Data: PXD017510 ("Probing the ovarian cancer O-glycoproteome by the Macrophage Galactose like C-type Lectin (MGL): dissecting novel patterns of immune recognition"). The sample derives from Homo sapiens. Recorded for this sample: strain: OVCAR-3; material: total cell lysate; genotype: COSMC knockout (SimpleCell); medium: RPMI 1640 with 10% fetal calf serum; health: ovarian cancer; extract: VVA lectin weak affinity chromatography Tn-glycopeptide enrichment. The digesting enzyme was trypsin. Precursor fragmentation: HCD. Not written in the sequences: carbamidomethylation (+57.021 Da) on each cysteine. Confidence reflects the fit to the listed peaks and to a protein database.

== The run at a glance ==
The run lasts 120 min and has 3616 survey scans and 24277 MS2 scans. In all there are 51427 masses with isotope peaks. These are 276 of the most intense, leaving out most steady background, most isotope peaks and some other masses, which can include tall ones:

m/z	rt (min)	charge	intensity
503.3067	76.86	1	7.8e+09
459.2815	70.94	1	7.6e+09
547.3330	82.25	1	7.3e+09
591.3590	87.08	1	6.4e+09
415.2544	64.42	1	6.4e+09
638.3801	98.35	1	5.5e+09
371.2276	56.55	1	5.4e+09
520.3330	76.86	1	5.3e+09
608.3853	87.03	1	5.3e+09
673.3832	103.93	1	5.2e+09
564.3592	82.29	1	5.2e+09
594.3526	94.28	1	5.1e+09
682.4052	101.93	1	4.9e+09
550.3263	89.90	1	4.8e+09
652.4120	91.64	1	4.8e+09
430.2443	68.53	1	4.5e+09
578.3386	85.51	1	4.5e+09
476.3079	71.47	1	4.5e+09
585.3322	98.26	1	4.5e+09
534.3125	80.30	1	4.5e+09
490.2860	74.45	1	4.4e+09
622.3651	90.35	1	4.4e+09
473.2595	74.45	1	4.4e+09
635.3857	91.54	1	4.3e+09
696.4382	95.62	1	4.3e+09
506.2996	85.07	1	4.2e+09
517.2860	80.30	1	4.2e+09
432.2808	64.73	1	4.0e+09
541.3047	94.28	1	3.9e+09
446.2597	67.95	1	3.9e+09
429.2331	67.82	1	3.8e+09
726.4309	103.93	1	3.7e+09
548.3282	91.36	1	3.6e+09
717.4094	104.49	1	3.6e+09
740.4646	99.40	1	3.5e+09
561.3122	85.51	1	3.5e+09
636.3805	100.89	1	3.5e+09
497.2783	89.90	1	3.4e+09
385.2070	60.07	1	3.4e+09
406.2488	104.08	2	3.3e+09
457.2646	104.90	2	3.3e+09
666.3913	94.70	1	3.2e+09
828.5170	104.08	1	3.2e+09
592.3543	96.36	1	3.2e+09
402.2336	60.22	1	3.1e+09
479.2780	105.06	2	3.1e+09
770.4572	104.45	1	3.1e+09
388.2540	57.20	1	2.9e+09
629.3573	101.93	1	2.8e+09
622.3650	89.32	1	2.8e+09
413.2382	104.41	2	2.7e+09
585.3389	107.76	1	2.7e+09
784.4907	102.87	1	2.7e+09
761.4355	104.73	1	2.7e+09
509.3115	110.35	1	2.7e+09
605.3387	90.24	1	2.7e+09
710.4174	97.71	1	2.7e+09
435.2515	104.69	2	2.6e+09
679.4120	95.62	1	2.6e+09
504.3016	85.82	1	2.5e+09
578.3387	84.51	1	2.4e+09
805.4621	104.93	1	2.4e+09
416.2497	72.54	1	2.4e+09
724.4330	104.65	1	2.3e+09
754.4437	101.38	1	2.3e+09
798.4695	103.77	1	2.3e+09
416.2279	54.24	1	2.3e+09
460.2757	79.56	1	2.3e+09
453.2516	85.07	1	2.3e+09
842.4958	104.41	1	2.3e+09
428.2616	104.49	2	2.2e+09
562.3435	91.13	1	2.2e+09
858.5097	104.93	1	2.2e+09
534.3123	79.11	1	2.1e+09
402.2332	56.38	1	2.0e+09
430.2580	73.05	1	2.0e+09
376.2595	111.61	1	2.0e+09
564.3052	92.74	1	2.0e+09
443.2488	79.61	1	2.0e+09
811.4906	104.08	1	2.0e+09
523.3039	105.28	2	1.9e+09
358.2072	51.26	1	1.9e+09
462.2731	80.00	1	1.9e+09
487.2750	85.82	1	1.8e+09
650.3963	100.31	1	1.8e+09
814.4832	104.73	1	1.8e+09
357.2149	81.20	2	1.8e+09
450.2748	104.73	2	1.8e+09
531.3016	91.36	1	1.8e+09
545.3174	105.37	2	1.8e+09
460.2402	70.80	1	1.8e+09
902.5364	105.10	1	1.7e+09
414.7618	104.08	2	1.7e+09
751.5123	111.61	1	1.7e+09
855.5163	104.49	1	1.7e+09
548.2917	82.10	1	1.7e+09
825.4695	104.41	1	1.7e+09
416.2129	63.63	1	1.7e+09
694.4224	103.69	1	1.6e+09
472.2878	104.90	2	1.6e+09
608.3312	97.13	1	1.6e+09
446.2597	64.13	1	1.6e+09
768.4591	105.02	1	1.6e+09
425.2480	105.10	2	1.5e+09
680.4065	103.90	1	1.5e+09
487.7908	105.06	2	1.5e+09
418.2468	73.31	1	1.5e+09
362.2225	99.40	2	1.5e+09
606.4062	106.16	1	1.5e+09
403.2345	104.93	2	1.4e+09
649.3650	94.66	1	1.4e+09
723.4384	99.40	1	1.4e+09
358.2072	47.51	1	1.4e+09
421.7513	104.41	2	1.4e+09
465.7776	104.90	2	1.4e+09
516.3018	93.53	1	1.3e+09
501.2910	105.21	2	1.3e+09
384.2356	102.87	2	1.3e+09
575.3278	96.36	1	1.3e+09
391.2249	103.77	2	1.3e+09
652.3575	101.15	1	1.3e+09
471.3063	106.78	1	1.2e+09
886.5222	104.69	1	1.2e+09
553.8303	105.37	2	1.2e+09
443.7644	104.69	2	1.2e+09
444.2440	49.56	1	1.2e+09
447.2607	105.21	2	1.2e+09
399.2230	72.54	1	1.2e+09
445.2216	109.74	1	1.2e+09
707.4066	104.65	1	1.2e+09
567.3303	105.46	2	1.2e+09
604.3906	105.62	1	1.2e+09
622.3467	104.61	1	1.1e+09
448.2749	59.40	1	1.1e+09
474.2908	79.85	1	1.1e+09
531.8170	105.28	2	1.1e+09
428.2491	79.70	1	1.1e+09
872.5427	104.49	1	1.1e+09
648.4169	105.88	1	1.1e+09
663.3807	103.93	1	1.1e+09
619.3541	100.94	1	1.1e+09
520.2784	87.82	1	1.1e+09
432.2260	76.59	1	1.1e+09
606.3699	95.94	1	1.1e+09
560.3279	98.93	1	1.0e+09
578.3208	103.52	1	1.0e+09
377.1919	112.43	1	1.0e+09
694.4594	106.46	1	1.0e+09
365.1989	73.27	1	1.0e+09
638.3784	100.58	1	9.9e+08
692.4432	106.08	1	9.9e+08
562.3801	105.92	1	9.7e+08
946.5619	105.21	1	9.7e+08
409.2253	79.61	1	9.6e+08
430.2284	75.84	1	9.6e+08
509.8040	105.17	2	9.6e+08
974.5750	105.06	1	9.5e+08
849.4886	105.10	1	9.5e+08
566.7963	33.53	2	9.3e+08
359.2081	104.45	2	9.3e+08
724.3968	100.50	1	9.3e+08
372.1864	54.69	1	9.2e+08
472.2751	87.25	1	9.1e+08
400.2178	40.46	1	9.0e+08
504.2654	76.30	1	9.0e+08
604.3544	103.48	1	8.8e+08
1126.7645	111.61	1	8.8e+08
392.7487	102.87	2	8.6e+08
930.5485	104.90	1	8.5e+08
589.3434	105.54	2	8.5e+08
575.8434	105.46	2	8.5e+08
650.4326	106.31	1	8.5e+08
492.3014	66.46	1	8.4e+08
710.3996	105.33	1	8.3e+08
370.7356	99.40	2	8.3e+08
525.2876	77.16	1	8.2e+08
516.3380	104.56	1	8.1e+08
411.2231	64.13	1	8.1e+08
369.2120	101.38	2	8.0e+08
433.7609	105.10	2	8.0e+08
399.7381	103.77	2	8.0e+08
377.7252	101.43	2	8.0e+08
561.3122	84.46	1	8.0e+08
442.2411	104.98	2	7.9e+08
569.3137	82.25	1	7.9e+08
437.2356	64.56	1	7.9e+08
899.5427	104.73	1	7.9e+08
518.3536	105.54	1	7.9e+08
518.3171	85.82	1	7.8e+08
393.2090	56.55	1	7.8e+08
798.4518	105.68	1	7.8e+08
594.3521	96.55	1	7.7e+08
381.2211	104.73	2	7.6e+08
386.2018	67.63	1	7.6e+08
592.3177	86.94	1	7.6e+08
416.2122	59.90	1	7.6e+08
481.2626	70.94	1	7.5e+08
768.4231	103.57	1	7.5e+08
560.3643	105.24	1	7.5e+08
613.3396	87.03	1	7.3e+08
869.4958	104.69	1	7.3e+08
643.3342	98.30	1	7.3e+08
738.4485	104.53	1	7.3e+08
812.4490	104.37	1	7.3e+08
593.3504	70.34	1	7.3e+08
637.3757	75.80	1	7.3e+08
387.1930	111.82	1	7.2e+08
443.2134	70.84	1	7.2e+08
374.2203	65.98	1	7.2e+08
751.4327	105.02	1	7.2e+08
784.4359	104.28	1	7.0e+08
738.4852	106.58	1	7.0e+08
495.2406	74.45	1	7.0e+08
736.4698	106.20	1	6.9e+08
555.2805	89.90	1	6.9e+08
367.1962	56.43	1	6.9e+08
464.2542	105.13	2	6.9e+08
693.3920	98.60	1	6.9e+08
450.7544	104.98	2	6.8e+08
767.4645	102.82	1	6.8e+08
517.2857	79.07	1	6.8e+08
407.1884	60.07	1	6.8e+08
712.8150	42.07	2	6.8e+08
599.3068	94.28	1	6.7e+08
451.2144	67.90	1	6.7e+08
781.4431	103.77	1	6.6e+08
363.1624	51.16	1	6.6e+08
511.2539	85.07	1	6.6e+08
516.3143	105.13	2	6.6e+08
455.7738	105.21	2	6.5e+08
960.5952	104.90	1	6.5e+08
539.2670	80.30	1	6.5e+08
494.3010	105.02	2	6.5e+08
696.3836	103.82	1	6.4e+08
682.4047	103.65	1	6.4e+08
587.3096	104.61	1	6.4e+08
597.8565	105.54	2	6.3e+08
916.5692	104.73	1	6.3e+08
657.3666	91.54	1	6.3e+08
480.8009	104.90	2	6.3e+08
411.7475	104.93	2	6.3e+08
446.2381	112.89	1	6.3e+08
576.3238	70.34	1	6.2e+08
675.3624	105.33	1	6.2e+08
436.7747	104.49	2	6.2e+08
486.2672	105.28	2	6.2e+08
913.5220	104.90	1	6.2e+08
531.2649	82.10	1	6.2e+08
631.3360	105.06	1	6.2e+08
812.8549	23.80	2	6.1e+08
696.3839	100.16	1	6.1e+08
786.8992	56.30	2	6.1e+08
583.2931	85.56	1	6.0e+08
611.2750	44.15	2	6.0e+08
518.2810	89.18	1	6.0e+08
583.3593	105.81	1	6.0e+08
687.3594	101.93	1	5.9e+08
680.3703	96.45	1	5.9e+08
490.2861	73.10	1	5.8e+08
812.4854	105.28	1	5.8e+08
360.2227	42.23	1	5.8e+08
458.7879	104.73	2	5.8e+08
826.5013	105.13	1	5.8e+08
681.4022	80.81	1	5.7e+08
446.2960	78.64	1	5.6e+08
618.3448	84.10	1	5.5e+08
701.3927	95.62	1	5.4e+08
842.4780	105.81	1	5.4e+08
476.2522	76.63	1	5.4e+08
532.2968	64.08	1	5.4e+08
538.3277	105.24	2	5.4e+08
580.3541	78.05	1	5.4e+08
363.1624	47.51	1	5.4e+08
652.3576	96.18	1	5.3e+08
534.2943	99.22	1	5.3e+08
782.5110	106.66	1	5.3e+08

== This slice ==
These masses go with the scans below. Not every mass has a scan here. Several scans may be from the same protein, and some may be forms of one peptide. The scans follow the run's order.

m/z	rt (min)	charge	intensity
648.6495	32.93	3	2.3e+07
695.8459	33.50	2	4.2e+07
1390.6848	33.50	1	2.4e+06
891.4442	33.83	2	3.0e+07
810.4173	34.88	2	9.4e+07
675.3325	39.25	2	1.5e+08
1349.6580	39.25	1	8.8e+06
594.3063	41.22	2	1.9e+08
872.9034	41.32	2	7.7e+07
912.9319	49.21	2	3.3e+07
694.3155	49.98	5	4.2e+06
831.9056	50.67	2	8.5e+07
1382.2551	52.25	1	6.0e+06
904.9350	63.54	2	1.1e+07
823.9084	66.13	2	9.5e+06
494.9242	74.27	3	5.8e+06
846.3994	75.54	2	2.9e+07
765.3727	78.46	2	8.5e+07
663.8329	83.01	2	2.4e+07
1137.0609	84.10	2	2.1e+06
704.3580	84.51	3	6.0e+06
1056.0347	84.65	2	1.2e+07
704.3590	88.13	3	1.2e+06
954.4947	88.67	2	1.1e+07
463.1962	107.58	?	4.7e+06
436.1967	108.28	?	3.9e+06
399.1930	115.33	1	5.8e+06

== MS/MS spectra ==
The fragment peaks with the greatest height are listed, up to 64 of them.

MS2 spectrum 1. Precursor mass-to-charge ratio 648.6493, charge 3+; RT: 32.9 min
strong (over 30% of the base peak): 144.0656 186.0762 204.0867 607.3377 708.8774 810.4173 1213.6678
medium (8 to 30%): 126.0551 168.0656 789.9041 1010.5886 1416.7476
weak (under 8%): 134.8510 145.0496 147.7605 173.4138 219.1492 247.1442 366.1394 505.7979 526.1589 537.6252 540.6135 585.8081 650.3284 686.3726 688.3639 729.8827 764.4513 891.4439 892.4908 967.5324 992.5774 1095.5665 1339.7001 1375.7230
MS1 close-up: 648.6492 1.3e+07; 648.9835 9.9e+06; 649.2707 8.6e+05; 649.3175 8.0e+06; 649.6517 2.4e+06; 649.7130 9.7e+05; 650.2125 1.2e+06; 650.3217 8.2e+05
Proposed peptides: none found

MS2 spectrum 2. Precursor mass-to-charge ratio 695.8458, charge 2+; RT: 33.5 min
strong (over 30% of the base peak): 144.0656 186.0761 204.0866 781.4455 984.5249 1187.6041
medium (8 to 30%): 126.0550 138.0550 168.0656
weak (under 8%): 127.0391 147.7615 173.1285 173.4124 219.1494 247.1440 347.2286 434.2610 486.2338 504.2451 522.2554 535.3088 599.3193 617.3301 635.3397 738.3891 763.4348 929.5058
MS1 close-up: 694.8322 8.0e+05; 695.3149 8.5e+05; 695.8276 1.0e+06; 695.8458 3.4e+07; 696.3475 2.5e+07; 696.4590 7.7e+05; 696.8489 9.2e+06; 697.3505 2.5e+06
Proposed peptides:
1) VFTSSIK, carrying O-linked sugar of composition HexNAc3 (+609.238 Da) at an undetermined site 0.90
Ion assignments: HexNAc fragment oxonium at 138.0550, HexNAc fragment oxonium at 144.0656, HexNAc-2H2O oxonium at 168.0656, HexNAc-H2O oxonium at 186.0761, HexNAc oxonium at 204.0866, a2 at 219.1494, b2 at 247.1440, y3 at 347.2286, y4 at 434.2610, b5-H2O at 504.2451, b5 at 522.2554, y5 at 535.3088, b6-H2O at 617.3301, b6 at 635.3397, Y0 at 781.4455, Y1 at 984.5249

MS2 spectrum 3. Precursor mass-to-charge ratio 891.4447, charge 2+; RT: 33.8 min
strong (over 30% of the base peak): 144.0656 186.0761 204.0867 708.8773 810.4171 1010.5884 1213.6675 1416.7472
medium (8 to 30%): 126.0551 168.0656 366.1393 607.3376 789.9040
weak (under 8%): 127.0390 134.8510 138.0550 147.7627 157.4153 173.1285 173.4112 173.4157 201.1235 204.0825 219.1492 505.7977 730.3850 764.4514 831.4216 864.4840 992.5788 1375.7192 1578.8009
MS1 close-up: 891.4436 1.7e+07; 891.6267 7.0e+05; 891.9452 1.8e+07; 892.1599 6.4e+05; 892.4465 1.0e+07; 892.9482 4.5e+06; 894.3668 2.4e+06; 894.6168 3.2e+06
Proposed peptides: not identified

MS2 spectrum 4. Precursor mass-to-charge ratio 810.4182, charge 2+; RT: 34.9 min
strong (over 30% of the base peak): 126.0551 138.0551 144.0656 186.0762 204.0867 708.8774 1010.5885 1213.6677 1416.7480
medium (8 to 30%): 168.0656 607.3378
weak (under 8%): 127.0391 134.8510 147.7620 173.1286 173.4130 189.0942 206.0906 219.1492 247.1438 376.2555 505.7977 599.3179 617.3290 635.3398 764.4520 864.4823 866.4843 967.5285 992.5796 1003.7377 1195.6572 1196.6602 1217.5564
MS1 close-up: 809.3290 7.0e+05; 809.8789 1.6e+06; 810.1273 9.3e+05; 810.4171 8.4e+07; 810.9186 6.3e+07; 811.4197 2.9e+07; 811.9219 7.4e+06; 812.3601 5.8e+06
Proposed peptides: no confident match

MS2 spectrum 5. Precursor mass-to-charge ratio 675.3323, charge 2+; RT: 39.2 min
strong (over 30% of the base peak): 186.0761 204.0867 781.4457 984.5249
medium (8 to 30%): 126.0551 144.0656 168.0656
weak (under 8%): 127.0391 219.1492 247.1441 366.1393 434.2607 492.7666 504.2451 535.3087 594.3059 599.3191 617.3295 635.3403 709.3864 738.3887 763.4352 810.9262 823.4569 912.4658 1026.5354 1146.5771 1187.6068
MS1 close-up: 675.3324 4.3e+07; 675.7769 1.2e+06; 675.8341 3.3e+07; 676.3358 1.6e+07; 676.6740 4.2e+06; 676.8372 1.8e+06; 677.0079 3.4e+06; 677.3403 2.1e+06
Proposed peptides:
1) VFTSSIK and O-linked sugar of composition HexNAc2Hex1 (+568.212 Da), position not fixed by the fragments 0.90
Ion assignments: HexNAc fragment oxonium at 144.0656, HexNAc-2H2O oxonium at 168.0656, HexNAc-H2O oxonium at 186.0761, HexNAc oxonium at 204.0867, a2 at 219.1492, b2 at 247.1441, HexHexNAc oxonium at 366.1393, y4 at 434.2607, Y1^2+ at 492.7666, b5-H2O at 504.2451, y5 at 535.3087, b6-H2O at 617.3295, b6 at 635.3403, Y0 at 781.4457, Y1 at 984.5249

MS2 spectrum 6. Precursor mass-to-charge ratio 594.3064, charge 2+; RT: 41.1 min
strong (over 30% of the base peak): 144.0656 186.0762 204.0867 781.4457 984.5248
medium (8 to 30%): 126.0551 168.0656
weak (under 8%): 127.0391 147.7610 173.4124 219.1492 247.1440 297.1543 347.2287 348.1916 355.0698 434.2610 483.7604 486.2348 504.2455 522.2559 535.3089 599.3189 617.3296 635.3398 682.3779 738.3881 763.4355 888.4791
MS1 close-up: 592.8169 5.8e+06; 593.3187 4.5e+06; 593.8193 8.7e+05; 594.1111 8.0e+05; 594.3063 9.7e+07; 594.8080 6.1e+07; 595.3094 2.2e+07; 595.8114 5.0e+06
Proposed peptides: no confident match

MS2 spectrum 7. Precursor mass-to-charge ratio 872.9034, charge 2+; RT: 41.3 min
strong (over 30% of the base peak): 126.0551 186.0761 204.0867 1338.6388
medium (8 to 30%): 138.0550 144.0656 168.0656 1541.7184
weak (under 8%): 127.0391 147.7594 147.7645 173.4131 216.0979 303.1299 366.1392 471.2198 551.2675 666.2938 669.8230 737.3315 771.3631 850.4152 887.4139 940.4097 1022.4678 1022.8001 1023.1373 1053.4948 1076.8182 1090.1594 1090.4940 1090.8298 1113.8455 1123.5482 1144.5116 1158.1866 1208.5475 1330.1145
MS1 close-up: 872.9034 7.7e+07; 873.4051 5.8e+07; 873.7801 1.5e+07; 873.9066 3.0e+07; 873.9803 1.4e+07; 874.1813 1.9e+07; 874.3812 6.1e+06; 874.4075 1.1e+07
Proposed peptides:
1) SQS[+203.0794]S[+203.0794]VLADSETSK 0.35
Ion assignments: b2 at 216.0979, y5 at 551.2675, y6 at 666.2938, y7 at 737.3315, y8 at 850.4152

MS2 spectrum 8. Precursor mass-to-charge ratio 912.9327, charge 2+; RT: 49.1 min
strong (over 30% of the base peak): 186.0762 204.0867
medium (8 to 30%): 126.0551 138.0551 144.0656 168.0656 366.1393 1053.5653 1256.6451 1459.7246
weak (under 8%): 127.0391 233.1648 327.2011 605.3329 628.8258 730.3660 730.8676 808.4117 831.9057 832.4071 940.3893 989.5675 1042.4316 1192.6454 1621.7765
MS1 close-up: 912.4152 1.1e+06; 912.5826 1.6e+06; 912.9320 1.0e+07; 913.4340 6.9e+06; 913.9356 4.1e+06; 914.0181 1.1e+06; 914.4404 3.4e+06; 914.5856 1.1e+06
Proposed peptides: unidentified

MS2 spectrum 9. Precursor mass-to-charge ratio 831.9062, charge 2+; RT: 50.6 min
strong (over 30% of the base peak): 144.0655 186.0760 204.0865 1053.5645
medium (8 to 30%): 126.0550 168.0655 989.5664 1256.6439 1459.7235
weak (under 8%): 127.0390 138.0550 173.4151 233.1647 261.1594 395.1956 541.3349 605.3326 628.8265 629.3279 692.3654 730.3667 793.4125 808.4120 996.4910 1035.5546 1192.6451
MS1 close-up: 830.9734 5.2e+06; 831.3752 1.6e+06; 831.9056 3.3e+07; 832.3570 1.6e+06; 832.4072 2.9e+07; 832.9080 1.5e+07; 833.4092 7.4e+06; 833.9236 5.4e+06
Proposed peptides:
1) LFTSPIM[+15.9949]TK, carrying O-linked sugar of composition HexNAc3 (+609.238 Da) at an undetermined site 0.90
Ion assignments: HexNAc fragment oxonium at 138.0550, HexNAc fragment oxonium at 144.0655, HexNAc-2H2O oxonium at 168.0655, HexNAc-H2O oxonium at 186.0760, HexNAc oxonium at 204.0865, a2 at 233.1647, b2 at 261.1594, y3 at 395.1956, y5-CH4SO at 541.3349, y5 at 605.3326, Y1^2+ at 628.8265, Y1^2+ isotope at 629.3279, y6 at 692.3654, y7 at 793.4125, Y0 at 1053.5645, Y1 at 1256.6439

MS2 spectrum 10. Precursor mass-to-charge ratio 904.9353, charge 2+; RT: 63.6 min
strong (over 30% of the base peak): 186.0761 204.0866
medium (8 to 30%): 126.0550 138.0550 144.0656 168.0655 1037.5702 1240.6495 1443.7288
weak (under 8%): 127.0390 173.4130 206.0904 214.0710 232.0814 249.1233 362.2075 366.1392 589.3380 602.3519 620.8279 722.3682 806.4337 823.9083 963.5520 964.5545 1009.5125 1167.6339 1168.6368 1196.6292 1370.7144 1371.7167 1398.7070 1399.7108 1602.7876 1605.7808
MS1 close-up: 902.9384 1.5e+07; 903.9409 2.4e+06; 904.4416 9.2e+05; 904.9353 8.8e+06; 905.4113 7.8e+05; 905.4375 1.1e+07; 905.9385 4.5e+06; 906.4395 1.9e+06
Proposed peptides: none found

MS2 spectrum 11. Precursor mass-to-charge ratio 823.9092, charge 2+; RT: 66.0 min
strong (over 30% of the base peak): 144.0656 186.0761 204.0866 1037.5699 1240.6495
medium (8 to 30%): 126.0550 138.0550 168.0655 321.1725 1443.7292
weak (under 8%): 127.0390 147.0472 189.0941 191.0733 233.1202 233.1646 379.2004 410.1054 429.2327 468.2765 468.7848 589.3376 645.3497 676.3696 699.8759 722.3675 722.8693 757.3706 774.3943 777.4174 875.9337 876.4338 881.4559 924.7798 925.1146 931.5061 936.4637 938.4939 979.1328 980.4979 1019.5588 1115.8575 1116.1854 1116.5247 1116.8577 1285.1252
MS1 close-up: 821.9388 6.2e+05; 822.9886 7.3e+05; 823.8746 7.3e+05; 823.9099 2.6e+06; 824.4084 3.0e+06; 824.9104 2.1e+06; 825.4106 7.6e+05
Proposed peptides:
1) LFTSPIMTK + O-linked sugar of composition HexNAc3 (+609.238 Da) (site open) 0.90
Ion assignments: HexNAc fragment oxonium at 138.0550, HexNAc fragment oxonium at 144.0656, HexNAc-2H2O oxonium at 168.0655, HexNAc-H2O oxonium at 186.0761, HexNAc oxonium at 204.0866, a2 at 233.1646, y3 at 379.2004, y5 at 589.3376, y6 at 676.3696, y7 at 777.4174, Y0 at 1037.5699, Y1 at 1240.6495

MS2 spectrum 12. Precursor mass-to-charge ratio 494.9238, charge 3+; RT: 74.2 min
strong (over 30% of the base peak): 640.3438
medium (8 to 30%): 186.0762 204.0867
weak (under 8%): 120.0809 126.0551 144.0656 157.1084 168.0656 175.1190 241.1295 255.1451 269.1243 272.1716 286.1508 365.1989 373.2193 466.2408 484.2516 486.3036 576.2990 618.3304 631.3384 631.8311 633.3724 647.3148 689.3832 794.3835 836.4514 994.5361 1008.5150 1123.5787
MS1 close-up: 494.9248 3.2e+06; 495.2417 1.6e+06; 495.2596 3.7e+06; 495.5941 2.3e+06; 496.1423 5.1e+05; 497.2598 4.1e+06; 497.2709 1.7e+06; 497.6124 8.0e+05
Proposed peptides:
1) REPTYFLT[+203.0794]PR 0.40
Ion assignments: F immonium at 120.0809, y1-H2O at 157.1084, y1 at 175.1190, y2-NH3 at 255.1451, b2-NH3 at 269.1243, y2 at 272.1716, b2 at 286.1508, b4-H2O at 466.2408, b4 at 484.2516, y3 at 576.2990, b5 at 647.3148, y4 at 689.3832, b6 at 794.3835, y5 at 836.4514

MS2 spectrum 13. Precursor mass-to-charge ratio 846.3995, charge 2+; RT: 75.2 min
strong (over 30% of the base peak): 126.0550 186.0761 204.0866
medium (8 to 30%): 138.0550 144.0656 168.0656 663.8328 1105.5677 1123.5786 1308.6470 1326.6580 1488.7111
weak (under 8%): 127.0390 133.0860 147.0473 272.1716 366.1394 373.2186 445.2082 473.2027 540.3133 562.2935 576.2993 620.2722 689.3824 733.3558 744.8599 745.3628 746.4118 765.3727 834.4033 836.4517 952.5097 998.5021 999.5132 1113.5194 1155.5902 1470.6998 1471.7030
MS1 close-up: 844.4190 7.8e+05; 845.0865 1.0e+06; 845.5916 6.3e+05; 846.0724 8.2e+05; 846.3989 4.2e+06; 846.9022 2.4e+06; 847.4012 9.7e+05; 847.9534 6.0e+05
Proposed peptides: no reliable match

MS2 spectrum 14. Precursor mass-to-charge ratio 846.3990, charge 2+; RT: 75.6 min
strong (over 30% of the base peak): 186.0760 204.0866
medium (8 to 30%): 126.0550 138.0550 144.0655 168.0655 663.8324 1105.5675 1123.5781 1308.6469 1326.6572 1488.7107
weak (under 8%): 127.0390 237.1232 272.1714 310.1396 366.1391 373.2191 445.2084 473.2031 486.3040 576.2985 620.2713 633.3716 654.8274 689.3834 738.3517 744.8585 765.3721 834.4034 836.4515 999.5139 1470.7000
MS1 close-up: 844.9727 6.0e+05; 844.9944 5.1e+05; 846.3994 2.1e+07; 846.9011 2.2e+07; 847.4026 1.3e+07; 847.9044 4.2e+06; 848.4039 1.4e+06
Proposed peptides:
1) EPTYFLTPR with O-linked sugar of composition HexNAc2Hex1 (+568.212 Da); the site is not settled 0.90
Ion assignments: HexNAc fragment oxonium at 138.0550, HexNAc fragment oxonium at 144.0655, HexNAc-2H2O oxonium at 168.0655, HexNAc-H2O oxonium at 186.0760, HexNAc oxonium at 204.0866, y2 at 272.1714, b3-H2O at 310.1396, HexHexNAc oxonium at 366.1391, y3 at 373.2191, b4-H2O at 473.2031, y4 at 486.3040, b5-H2O at 620.2713, y5 at 633.3716, Y1^2+ at 663.8324, b7-H2O at 834.4034, Y0 at 1123.5781, Y1 at 1326.6572

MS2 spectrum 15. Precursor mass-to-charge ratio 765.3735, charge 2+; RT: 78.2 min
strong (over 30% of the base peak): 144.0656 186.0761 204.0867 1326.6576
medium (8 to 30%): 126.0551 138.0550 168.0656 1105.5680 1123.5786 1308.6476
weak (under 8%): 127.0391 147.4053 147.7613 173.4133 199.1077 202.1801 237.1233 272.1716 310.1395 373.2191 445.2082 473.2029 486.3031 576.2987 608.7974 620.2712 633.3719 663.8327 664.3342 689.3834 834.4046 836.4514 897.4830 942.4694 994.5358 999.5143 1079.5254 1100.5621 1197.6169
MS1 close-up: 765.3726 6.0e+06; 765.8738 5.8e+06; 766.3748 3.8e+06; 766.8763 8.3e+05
Proposed peptides:
1) EPTYFLTPR with O-linked sugar of composition HexNAc2 (+406.159 Da) (unlocalised) 0.90
Ion assignments: HexNAc fragment oxonium at 138.0550, HexNAc fragment oxonium at 144.0656, HexNAc-2H2O oxonium at 168.0656, HexNAc-H2O oxonium at 186.0761, a2 at 199.1077, HexNAc oxonium at 204.0867, y2 at 272.1716, b3-H2O at 310.1395, y3 at 373.2191, b4-H2O at 473.2029, y4 at 486.3031, b5-H2O at 620.2712, y5 at 633.3719, Y1^2+ at 663.8327, Y1^2+ isotope at 664.3342, b7-H2O at 834.4046, y7 at 897.4830, y8 at 994.5358, Y0 at 1123.5786, Y1 at 1326.6576

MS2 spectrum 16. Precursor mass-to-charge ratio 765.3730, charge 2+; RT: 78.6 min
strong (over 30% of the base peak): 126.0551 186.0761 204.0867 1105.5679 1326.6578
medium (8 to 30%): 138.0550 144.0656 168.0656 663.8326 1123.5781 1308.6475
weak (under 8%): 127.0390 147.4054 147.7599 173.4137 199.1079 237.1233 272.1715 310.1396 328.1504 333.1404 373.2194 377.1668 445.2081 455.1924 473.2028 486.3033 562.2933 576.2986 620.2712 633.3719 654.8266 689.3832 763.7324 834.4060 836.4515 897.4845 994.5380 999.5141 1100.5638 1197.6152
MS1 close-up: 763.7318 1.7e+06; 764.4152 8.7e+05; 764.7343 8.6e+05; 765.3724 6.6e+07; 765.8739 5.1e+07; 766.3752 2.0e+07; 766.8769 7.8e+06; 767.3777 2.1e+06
Proposed peptides:
1) EPTYFLTPR with O-linked sugar of composition HexNAc2 (+406.159 Da); the site is not settled 0.90
Ion assignments: HexNAc fragment oxonium at 138.0550, HexNAc fragment oxonium at 144.0656, HexNAc-2H2O oxonium at 168.0656, HexNAc-H2O oxonium at 186.0761, a2 at 199.1079, HexNAc oxonium at 204.0867, y2 at 272.1715, b3-H2O at 310.1396, b3 at 328.1504, y3 at 373.2194, b4-H2O at 473.2028, y4 at 486.3033, Y0^2+ at 562.2933, b5-H2O at 620.2712, y5 at 633.3719, Y1^2+ at 663.8326, b7-H2O at 834.4060, y7 at 897.4845, y8 at 994.5380, Y0 at 1123.5781, Y1 at 1326.6578

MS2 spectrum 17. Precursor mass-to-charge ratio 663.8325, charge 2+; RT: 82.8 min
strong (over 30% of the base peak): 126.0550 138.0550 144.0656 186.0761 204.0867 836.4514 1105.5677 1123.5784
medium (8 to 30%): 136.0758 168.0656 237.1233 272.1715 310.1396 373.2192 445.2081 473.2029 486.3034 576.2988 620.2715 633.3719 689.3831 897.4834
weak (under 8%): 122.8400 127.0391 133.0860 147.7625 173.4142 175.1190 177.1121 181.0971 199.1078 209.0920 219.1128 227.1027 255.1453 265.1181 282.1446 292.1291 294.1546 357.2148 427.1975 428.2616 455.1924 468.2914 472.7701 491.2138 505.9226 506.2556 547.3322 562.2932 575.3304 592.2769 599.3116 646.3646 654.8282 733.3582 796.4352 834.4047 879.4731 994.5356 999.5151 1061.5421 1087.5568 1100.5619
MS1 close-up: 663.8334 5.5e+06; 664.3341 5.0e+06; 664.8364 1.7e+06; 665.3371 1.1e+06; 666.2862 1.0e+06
Proposed peptides:
1) EPTYFLTPR + O-linked sugar of composition HexNAc1 (+203.079 Da) (site open) 0.90
Ion assignments: Y immonium at 136.0758, HexNAc fragment oxonium at 138.0550, HexNAc fragment oxonium at 144.0656, HexNAc-2H2O oxonium at 168.0656, y1 at 175.1190, HexNAc-H2O oxonium at 186.0761, a2 at 199.1078, HexNAc oxonium at 204.0867, b2-H2O at 209.0920, b2 at 227.1027, internal TY-CO at 237.1233, y2-NH3 at 255.1453, internal TY at 265.1181, y2 at 272.1715, b3-H2O at 310.1396, y3 at 373.2192, y4-H2O at 468.2914, b4-H2O at 473.2029, y4 at 486.3034, b4 at 491.2138, Y0^2+ at 562.2932, b5-H2O at 620.2715, y5 at 633.3719, b6-H2O at 733.3582, y6 at 796.4352, b7-H2O at 834.4047, y7-H2O at 879.4731, y7 at 897.4834, y8 at 994.5356, Y0 at 1123.5784

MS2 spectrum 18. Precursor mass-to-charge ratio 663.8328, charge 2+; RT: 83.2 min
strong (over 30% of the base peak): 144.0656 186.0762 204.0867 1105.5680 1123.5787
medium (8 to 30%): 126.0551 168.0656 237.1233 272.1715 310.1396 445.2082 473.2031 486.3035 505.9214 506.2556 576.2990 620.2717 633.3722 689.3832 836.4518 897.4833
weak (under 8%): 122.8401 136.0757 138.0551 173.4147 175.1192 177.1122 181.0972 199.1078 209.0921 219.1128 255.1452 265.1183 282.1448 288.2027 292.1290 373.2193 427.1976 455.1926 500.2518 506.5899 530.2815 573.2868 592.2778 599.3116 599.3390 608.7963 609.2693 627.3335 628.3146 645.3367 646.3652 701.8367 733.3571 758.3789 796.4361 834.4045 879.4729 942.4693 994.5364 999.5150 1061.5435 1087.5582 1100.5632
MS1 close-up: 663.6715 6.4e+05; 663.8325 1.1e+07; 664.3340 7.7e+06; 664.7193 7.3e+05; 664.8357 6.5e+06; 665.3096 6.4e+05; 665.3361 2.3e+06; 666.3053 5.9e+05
Proposed peptides:
1) EPTYFLT[+203.0794]PR 0.90
Ion assignments: Y immonium at 136.0757, y1 at 175.1192, a2 at 199.1078, b2-H2O at 209.0921, y2-NH3 at 255.1452, y2 at 272.1715, b3-H2O at 310.1396, b4-H2O at 473.2031, y3 at 576.2990, y8^2+ at 599.3116, b5-H2O at 620.2717, y4 at 689.3832, b6-H2O at 733.3571, y5 at 836.4518, y6 at 999.5150, y7 at 1100.5632

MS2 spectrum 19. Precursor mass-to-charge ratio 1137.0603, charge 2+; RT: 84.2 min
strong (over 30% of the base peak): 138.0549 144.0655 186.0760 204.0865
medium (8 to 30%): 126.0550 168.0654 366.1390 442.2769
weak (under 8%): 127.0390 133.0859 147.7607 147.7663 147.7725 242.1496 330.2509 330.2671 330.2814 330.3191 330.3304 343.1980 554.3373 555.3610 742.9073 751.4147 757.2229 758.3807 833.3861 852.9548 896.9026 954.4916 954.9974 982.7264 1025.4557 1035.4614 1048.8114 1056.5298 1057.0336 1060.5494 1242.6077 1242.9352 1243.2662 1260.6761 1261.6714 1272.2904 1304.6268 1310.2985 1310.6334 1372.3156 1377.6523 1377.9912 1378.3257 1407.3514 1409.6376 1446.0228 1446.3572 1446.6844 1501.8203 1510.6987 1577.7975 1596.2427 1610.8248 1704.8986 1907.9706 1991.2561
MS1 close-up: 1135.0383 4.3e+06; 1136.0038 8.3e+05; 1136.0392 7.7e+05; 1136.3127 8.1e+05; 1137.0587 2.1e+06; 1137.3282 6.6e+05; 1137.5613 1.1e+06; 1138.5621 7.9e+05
Proposed peptides: no peptide assigned

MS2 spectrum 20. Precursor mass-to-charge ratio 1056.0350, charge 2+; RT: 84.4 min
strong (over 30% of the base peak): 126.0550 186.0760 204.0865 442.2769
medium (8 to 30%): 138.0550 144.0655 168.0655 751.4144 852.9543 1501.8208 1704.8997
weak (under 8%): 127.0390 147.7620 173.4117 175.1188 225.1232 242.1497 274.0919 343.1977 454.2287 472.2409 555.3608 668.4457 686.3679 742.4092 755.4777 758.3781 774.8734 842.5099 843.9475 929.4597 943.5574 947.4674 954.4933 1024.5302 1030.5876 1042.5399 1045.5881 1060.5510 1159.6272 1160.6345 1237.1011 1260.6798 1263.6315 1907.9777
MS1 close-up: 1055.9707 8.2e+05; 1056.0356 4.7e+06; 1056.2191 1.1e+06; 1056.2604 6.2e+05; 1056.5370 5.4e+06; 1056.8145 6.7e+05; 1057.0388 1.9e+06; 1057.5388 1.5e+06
Proposed peptides:
1) IQTESTSSLIPGLR, carrying O-linked sugar of composition HexNAc3 (+609.238 Da) at an undetermined site 0.90
Ion assignments: HexNAc fragment oxonium at 138.0550, HexNAc fragment oxonium at 144.0655, HexNAc-2H2O oxonium at 168.0655, y1 at 175.1188, HexNAc-H2O oxonium at 186.0760, HexNAc oxonium at 204.0865, b2-NH3 at 225.1232, b2 at 242.1497, b3 at 343.1977, y4 at 442.2769, b4-H2O at 454.2287, b4 at 472.2409, y5 at 555.3608, y6 at 668.4457, Y0^2+ at 751.4144, y7 at 755.4777, y8 at 842.5099, Y1^2+ at 852.9543, b9-H2O at 929.4597, y9 at 943.5574, b9 at 947.4674, y10 at 1030.5876, b10-H2O at 1042.5399, b10 at 1060.5510, y11 at 1159.6272, y11 isotope at 1160.6345, y12 at 1260.6798, Y0 at 1501.8208, Y1 at 1704.8997

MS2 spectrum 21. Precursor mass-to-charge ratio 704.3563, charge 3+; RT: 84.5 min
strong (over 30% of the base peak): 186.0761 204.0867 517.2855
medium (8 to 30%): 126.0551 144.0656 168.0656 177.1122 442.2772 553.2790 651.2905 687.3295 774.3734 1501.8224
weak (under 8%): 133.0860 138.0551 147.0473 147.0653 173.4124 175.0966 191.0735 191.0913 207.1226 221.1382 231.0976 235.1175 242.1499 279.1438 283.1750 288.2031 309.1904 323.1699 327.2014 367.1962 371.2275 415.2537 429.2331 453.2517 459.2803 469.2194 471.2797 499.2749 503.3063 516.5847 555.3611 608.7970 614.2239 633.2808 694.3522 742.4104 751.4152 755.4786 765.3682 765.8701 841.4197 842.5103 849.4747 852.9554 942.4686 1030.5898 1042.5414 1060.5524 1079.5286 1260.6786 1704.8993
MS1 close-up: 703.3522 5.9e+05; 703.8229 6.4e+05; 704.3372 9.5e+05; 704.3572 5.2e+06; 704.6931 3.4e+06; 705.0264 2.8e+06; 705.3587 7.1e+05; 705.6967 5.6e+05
Proposed peptides:
1) IQTESTSSLIPGLR and O-linked sugar of composition HexNAc3 (+609.238 Da), position not fixed by the fragments 0.90
Ion assignments: HexNAc fragment oxonium at 138.0551, HexNAc fragment oxonium at 144.0656, HexNAc-2H2O oxonium at 168.0656, HexNAc-H2O oxonium at 186.0761, HexNAc oxonium at 204.0867, internal TE at 231.0976, b2 at 242.1499, y2 at 288.2031, y4 at 442.2772, y5 at 555.3611, Y0^2+ at 751.4152, y7 at 755.4786, y8 at 842.5103, Y1^2+ at 852.9554, y10 at 1030.5898, b10-H2O at 1042.5414, b10 at 1060.5524, y12 at 1260.6786, Y0 at 1501.8224, Y1 at 1704.8993

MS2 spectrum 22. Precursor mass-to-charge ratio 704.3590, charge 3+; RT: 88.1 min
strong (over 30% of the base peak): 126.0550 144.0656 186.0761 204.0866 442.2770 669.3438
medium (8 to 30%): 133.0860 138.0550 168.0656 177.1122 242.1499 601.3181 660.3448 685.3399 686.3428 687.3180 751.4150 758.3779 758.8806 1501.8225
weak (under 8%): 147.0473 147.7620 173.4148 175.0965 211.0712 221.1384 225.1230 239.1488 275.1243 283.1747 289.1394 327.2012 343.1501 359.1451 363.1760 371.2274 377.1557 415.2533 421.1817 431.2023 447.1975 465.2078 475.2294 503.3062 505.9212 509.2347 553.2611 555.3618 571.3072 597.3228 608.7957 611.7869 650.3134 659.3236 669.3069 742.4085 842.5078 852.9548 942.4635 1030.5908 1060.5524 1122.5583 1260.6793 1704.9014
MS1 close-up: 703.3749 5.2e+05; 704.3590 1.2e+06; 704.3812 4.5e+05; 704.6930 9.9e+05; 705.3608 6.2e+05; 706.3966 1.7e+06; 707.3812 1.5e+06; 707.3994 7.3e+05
Proposed peptides: no reliable match

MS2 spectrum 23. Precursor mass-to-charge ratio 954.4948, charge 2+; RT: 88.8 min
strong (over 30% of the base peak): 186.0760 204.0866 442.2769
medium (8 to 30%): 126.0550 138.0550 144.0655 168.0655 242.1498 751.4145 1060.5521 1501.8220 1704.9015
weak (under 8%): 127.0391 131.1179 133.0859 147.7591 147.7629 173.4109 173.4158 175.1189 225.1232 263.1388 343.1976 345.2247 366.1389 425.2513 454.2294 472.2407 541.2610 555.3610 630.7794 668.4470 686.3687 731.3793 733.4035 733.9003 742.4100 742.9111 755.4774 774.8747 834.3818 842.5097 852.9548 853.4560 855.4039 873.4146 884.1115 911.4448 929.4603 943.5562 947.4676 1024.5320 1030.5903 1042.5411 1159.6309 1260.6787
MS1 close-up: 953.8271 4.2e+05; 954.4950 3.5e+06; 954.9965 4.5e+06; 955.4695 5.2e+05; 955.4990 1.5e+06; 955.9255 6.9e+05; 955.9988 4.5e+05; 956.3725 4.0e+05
Proposed peptides:
1) IQTES[+203.0794]T[+203.0794]SSLIPGLR 0.70
2) IQTEST[+203.0794]S[+203.0794]SLIPGLR 0.15
The site of the modification is ambiguous.
Ion assignments (best match): y1 at 175.1189, b2-NH3 at 225.1232, b2 at 242.1498, b3 at 343.1976, y3 at 345.2247, y4-NH3 at 425.2513, y4 at 442.2769, b4-H2O at 454.2294, b4 at 472.2407, y5 at 555.3610, y6 at 668.4470, y7 at 755.4774, y8 at 842.5097

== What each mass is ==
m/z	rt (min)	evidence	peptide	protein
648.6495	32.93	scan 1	unknown	-
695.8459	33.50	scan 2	VFTSSIK plus O-linked sugar of composition HexNAc3 (+609.238 Da), site not determined	MUC16
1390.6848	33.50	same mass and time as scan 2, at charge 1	VFTSSIK with O-linked sugar of composition HexNAc3 (+609.238 Da) (unlocalised)	MUC16
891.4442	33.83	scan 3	unknown	-
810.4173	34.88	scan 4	unknown	-
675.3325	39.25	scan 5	VFTSSIK, carrying O-linked sugar of composition HexNAc2Hex1 (+568.212 Da) at an undetermined site	MUC16
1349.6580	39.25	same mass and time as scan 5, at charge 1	VFTSSIK with O-linked sugar of composition HexNAc2Hex1 (+568.212 Da); the site is not settled	MUC16
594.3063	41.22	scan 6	unknown	-
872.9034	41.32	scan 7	SQS[+203.0794]S[+203.0794]VLADSETSK (only a guess)	MUC16, if the peptide is right
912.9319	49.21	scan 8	unknown	-
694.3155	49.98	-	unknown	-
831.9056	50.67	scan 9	LFTSPIM[+15.9949]TK with O-linked sugar of composition HexNAc3 (+609.238 Da); the site is not settled	MUC16
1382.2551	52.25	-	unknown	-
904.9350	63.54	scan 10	unknown	-
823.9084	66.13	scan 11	LFTSPIMTK, carrying O-linked sugar of composition HexNAc3 (+609.238 Da) at an undetermined site	MUC16
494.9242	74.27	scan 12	REPTYFLT[+203.0794]PR (only a guess)	MUC16, if the peptide is right
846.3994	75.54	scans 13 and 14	EPTYFLTPR plus O-linked sugar of composition HexNAc2Hex1 (+568.212 Da), site not determined	MUC16
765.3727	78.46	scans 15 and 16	EPTYFLTPR with O-linked sugar of composition HexNAc2 (+406.159 Da) (unlocalised)	MUC16
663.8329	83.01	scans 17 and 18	EPTYFLTPR plus O-linked sugar of composition HexNAc1 (+203.079 Da), site not determined	MUC16
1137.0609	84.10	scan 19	unknown	-
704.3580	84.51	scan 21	IQTESTSSLIPGLR, carrying O-linked sugar of composition HexNAc3 (+609.238 Da) at an undetermined site	MUC16
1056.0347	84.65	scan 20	IQTESTSSLIPGLR + O-linked sugar of composition HexNAc3 (+609.238 Da) (site open)	MUC16
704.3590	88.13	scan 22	unknown	-
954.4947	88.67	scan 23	IQTES[+203.0794]T[+203.0794]SSLIPGLR (site uncertain)	MUC16
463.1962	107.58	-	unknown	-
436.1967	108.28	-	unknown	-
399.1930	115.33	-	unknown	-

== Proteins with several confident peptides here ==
- Scans 2, 5, 9, 11, 14, 15, 16, 17, 18, 20, 21 and 23: 4 peptides of Mucin-16 (MUC16, Q8WXI7). These scans cover residues 5183-5191, 5255-5261, 5551-5559 and 5772-5785 of its 14507 residues. Scans 7 and 12 may belong here too.